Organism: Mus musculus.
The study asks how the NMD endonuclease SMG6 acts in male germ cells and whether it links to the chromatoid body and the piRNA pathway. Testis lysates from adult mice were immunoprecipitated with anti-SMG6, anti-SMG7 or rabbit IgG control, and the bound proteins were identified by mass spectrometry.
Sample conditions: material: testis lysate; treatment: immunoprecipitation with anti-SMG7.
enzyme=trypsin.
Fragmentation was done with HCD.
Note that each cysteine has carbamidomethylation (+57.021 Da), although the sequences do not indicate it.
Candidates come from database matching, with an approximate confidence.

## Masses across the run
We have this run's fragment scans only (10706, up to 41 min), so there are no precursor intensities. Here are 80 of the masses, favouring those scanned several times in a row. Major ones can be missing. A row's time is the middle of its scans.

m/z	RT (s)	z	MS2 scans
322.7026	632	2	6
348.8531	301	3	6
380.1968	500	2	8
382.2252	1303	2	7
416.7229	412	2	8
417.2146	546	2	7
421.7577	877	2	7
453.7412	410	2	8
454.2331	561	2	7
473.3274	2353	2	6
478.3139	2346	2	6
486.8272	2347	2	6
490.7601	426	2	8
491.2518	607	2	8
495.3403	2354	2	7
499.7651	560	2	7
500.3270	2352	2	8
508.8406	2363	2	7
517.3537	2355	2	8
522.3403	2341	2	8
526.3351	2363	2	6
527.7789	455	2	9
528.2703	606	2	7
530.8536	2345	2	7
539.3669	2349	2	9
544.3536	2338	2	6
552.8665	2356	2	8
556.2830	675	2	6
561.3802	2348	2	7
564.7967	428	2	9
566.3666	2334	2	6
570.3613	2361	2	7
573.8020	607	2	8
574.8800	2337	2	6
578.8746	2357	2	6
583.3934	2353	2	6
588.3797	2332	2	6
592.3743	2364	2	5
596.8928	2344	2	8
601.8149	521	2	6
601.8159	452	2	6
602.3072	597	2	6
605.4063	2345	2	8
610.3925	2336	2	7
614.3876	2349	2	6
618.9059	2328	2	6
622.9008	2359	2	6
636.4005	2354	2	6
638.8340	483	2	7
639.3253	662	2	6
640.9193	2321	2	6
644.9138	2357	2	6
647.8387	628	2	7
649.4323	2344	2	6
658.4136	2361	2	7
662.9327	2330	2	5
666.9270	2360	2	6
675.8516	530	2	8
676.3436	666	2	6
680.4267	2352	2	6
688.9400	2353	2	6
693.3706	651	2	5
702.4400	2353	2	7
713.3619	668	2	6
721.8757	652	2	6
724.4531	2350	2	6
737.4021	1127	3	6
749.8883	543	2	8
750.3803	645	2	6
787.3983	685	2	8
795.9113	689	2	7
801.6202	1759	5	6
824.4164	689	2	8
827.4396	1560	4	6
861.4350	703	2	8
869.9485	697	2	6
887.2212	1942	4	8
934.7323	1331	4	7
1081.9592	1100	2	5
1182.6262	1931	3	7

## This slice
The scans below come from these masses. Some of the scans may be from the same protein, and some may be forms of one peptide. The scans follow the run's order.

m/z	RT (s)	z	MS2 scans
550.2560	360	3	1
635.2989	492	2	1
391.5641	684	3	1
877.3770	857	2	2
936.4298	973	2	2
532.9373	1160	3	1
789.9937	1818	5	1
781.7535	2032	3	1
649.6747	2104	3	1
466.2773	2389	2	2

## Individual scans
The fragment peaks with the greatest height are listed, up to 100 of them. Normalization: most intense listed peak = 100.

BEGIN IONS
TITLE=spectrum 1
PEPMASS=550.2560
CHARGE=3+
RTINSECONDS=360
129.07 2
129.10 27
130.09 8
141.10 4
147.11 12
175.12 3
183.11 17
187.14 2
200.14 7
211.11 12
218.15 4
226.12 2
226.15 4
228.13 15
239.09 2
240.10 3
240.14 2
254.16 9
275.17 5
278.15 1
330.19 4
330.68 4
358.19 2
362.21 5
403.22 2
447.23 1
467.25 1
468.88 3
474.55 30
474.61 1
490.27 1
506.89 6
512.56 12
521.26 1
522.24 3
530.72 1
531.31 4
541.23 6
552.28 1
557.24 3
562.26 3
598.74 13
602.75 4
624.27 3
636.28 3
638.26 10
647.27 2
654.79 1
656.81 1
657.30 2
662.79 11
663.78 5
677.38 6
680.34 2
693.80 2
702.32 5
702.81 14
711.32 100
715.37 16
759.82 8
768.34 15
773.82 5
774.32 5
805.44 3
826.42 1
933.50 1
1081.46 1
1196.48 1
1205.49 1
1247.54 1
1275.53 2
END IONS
Best hit: INPKDRCENCSGAK - very strong, 99%
From: DnaJ homolog subfamily A member 4 (Dnaja4, Q9JMC3)
Ions assigned:
147.11 → y1
218.15 → y2
275.17 → y3
362.21 → y4
636.28 → y6
1081.46 → y9
541.23 → y9++
1196.48 → y10
598.74 → y10++
662.79 → y11++
711.32 → y12++
474.55 → y12+++
768.34 → y13++
512.56 → y13+++
228.13 → b2
129.10 → y1-H2O
130.09 → y1-NH3
702.32 → y12-H2O++
702.81 → y12-NH3++
759.82 → y13-NH3++
211.11 → b2-NH3
200.14 → a2
129.07 → int(GA)
226.15 → int(PK)

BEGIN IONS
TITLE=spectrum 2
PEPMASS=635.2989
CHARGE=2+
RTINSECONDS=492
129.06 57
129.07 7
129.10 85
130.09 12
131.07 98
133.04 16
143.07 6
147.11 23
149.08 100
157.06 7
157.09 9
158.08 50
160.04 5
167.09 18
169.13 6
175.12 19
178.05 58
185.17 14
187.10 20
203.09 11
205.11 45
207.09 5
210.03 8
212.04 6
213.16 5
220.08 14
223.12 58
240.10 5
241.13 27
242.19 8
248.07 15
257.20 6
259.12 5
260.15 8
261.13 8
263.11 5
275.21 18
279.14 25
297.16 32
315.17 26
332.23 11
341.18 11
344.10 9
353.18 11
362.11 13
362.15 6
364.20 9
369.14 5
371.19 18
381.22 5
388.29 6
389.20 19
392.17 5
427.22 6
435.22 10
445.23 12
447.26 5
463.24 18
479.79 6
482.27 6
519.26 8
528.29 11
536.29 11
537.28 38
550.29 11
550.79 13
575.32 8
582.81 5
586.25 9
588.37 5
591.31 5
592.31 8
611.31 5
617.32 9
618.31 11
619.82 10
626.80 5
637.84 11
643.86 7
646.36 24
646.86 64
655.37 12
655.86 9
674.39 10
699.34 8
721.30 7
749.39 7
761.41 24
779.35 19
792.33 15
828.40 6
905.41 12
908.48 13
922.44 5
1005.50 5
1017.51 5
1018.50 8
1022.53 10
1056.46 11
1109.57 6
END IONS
Best hit: CSNFSVQDGKK - strong, 90%
From: Meiosis-specific coiled-coil domain-containing protein MEIOC (Meioc, A2AG06)
Ions assigned:
147.11 → y1
275.21 → y2
332.23 → y3
447.26 → y4
575.32 → y5
674.39 → y6
761.41 → y7
908.48 → y8
1022.53 → y9
1109.57 → y10
248.07 → b2
362.11 → b3
129.10 → y1-H2O
130.09 → y1-NH3
257.20 → y2-H2O
1005.50 → y9-NH3
344.10 → b3-H2O
133.04 → a1
220.08 → a2

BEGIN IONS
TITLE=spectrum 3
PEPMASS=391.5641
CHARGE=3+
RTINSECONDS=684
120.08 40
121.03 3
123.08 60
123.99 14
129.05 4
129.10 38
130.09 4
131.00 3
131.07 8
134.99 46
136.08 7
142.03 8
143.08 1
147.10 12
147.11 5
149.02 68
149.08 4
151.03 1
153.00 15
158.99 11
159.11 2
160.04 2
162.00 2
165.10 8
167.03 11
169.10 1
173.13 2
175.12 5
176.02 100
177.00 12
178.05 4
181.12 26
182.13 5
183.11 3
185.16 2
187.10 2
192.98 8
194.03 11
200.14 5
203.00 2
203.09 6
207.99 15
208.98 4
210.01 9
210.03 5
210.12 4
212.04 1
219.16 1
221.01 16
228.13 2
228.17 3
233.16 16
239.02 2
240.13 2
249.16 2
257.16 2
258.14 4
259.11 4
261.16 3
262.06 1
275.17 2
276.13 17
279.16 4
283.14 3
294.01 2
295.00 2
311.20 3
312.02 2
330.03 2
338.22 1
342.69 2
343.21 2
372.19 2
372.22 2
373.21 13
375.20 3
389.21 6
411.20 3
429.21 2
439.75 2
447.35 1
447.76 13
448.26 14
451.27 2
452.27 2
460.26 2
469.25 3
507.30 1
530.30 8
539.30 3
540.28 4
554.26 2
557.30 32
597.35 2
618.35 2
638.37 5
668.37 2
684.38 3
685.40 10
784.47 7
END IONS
Best hit: LFQVKPANQK - very strong, 99%
From: Meiosis-specific coiled-coil domain-containing protein MEIOC (Meioc, A2AG06)
Ions assigned:
147.11 → y1
275.17 → y2
460.26 → y4
557.30 → y5
279.16 → y5++
685.40 → y6
343.21 → y6++
530.30 → y9++
261.16 → b2
389.21 → b3
784.47 → b7
129.10 → y1-H2O
130.09 → y1-NH3
257.16 → y2-H2O
258.14 → y2-NH3
540.28 → y5-NH3
668.37 → y6-NH3
448.26 → y8-NH3++
372.19 → b3-NH3
233.16 → a2
120.08 → imm F

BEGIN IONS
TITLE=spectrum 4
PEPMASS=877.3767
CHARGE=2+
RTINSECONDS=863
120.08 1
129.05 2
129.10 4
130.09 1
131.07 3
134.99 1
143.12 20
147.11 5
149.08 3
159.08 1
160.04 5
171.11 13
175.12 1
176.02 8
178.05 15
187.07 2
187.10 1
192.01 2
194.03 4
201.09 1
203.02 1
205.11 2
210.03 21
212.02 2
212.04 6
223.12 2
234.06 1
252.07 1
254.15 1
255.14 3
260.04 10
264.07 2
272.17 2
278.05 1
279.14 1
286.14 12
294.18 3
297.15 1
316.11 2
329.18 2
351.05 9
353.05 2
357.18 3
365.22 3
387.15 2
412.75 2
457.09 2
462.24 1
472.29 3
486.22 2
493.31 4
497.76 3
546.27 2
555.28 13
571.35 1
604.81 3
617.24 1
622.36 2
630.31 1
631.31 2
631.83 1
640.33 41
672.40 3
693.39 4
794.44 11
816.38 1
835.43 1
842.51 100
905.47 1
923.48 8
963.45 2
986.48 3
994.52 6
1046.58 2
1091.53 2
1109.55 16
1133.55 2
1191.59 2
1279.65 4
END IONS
Best hit: unidentified

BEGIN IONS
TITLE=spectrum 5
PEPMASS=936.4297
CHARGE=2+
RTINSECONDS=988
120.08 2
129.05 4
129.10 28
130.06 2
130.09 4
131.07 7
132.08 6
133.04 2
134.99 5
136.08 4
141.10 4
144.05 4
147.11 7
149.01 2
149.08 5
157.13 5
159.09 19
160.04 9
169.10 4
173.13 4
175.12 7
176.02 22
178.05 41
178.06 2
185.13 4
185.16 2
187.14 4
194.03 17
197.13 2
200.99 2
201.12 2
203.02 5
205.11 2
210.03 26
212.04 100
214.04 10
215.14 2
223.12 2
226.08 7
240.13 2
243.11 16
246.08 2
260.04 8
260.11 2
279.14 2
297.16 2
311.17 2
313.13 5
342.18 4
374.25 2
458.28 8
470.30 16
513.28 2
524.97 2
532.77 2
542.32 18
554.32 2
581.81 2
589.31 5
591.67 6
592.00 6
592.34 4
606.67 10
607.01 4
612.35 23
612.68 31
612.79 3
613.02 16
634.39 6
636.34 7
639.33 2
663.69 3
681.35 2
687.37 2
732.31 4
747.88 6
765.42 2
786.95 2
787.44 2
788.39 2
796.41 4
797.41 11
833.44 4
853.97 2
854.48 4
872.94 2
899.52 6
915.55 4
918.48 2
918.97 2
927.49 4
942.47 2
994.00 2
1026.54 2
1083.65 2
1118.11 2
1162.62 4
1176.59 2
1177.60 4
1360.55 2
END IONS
Best hit: none found

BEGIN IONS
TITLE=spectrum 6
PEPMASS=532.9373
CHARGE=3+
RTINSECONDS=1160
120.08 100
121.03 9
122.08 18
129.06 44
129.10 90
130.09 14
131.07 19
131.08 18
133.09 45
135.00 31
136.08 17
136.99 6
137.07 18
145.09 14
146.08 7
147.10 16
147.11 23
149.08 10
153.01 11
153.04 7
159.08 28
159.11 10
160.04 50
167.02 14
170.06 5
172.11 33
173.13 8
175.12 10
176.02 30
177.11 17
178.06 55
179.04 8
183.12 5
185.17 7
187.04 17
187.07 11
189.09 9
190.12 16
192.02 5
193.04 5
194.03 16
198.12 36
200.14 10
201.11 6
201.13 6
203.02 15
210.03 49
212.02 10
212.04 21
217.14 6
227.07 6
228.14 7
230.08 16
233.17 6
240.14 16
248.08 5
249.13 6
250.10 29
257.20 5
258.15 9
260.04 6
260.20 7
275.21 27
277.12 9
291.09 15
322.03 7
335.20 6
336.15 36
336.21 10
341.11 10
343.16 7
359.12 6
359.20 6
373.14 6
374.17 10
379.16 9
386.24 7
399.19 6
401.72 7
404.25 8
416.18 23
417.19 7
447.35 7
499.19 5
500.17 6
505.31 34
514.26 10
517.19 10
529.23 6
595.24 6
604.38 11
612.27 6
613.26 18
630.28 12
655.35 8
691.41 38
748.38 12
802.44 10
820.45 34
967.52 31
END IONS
Best hit: TGEDNLFESVTEKK - strong, 90%
From: Meiosis-specific coiled-coil domain-containing protein MEIOC (Meioc, A2AG06)
Ions assigned:
147.11 → y1
275.21 → y2
404.25 → y3
505.31 → y4
604.38 → y5
691.41 → y6
820.45 → y7
967.52 → y8
655.35 → y11++
748.38 → y13++
159.08 → b2
517.19 → b5
630.28 → b6
129.10 → y1-H2O
130.09 → y1-NH3
257.20 → y2-H2O
386.24 → y3-H2O
802.44 → y7-H2O
401.72 → y7-H2O++
499.19 → b5-H2O
500.17 → b5-NH3
612.27 → b6-H2O
613.26 → b6-NH3
131.08 → a2
341.11 → int(EDN-H2O)
343.16 → int(DNL)
359.12 → int(EDN)
359.20 → int(TEK)
120.08 → imm F

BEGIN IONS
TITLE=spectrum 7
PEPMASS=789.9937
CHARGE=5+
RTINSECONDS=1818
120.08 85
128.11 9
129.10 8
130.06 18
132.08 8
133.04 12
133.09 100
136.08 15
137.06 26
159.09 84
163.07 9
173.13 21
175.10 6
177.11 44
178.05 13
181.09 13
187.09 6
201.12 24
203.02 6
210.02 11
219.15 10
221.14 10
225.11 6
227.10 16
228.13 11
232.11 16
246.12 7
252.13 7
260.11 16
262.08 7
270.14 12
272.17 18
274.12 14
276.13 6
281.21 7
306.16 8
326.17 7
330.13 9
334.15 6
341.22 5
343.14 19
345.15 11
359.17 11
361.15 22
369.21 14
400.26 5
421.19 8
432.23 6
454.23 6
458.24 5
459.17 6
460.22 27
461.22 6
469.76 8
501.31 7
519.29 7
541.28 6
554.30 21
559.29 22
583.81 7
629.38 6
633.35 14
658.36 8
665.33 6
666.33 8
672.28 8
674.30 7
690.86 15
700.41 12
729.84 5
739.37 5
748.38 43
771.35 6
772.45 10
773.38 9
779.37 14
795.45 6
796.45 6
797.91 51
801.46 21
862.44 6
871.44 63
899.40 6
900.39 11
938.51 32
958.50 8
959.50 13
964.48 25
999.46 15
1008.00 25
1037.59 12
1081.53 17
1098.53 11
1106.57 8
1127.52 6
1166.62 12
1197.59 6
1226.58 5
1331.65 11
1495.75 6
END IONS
Best hit: VTCVVVDISKDDPEVQFSWFVDDVEVHTAQTKPR - very strong, 99%
From: a variant or close relative of Ig gamma-1 chain C region, membrane-bound form (Ighg1, P01869)
Ions assigned:
272.17 → y2
400.26 → y3
501.31 → y4
700.41 → y6
801.46 → y7
938.51 → y8
469.76 → y8++
1037.59 → y9
519.29 → y9++
1166.62 → y10
583.81 → y10++
633.35 → y11++
690.86 → y12++
1495.75 → y13
748.38 → y13++
797.91 → y14++
871.44 → y15++
964.48 → y16++
1008.00 → y17++
1081.53 → y18++
201.12 → b2
361.15 → b3
460.22 → b4
559.29 → b5
658.36 → b6
773.38 → b7
1331.65 → b12
666.33 → b12++
779.37 → b14++
739.37 → y13-H2O++
862.44 → y15-H2O++
343.14 → b3-H2O
541.28 → b5-H2O
173.13 → a2
432.23 → a4
227.10 → int(PE)
228.13 → int(VQ)
232.11 → int(CV-CO)
246.12 → int(SW-CO)
260.11 → int(CV)
262.08 → int(TC)
274.12 → int(SW)
276.13 → int(QF)
306.16 → int(WF-CO)
326.17 → int(PEV)
330.13 → int(VDD)
334.15 → int(WF)
359.17 → int(CVV)
421.19 → int(FSW)
454.23 → int(PEVQ)
458.24 → int(CVVV)
459.17 → int(DDVE)
120.08 → imm F
133.04 → imm C(cam)
159.09 → imm W

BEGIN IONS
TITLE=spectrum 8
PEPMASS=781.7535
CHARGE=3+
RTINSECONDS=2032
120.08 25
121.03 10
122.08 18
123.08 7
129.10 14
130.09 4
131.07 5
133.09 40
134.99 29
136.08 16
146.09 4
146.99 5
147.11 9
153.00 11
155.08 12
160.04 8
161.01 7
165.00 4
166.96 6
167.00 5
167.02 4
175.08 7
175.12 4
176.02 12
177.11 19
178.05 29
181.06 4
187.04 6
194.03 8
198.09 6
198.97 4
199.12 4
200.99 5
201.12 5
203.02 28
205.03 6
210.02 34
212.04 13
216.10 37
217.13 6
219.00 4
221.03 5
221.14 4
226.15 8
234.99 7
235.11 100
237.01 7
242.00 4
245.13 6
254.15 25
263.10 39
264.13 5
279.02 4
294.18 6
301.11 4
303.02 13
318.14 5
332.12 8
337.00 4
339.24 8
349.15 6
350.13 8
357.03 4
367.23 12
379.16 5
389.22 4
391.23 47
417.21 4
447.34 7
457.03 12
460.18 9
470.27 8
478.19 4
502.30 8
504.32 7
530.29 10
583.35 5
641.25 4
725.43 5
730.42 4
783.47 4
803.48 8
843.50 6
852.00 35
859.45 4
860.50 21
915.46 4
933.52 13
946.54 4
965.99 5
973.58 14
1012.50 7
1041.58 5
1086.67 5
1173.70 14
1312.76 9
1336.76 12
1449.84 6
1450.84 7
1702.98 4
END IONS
Best hit: DFSQYPGVLYSLLGGNKLPFK - very strong, 99%
From: Cholesterol side-chain cleavage enzyme, mitochondrial (Cyp11a1, Q9QZ82)
Ions assigned:
147.11 → y1
294.18 → y2
391.23 → y3
504.32 → y4
803.48 → y7
860.50 → y8
973.58 → y9
1086.67 → y10
1173.70 → y11
1336.76 → y12
1449.84 → y13
725.43 → y13++
1702.98 → y16
852.00 → y16++
933.52 → y17++
263.10 → b2
350.13 → b3
478.19 → b4
641.25 → b5
129.10 → y1-H2O
130.09 → y1-NH3
332.12 → b3-H2O
460.18 → b4-H2O
235.11 → a2
254.15 → int(PGV)
318.14 → int(YPG)
339.24 → int(KLP)
367.23 → int(PGVL)
379.16 → int(SQY)
417.21 → int(YPGV)
530.29 → int(PGVLY)
120.08 → imm F
136.08 → imm Y
1450.84 → y13 M+1

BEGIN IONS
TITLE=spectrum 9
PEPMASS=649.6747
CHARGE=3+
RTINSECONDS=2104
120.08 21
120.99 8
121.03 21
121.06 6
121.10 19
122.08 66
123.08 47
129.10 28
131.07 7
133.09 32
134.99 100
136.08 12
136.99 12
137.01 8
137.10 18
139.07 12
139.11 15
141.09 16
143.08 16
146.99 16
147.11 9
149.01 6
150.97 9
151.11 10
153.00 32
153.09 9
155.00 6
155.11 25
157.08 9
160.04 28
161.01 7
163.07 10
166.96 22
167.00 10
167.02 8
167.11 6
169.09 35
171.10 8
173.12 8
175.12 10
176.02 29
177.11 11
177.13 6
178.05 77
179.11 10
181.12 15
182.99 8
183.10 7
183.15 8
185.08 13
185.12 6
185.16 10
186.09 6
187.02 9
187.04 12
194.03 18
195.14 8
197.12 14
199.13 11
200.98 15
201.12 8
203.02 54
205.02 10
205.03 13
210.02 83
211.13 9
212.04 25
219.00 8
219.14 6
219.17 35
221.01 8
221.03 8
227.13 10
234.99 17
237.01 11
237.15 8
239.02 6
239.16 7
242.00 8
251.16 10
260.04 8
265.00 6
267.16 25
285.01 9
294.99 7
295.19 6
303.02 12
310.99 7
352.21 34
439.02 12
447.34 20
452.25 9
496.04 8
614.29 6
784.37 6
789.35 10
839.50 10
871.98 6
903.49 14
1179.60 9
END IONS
Best hit: unknown

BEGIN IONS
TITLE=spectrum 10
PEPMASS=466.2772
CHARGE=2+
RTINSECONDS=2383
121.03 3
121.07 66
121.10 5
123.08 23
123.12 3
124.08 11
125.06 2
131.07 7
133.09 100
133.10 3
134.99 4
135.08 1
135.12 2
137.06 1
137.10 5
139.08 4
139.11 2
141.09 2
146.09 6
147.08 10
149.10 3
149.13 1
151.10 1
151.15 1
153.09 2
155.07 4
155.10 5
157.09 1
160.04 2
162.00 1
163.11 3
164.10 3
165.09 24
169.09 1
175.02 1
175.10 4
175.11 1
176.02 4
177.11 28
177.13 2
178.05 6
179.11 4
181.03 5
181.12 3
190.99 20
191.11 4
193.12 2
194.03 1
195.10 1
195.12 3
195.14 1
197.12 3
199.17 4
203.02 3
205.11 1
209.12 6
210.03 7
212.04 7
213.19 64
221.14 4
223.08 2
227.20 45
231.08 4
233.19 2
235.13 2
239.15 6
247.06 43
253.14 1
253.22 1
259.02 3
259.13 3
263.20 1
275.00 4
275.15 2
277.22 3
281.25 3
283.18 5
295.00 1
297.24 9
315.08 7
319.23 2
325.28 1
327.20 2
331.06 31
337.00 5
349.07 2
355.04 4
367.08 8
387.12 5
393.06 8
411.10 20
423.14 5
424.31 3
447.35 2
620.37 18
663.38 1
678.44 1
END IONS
Best hit: no peptide assigned

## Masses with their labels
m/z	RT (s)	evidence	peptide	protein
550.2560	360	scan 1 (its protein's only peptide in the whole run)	INPKDRCENCSGAK	Dnaja4 (rests on one peptide)
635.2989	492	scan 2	CSNFSVQDGKK	Meioc
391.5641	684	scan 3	LFQVKPANQK	Meioc
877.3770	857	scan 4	unknown	-
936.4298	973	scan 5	unknown	-
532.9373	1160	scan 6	TGEDNLFESVTEKK	Meioc
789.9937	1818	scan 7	VTCVVVDISKDDPEVQFSWFVDDVEVHTAQTKPR	a variant or close relative of Ighg1
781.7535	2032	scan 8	DFSQYPGVLYSLLGGNKLPFK	Cyp11a1
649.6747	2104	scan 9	unknown	-
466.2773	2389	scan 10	unknown	-

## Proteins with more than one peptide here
- Scans 2, 3 and 6: 3 peptides of Meiosis-specific coiled-coil domain-containing protein MEIOC (Meioc, A2AG06). These scans cover residues 347-357, 376-385 and 574-587 of its 965 residues.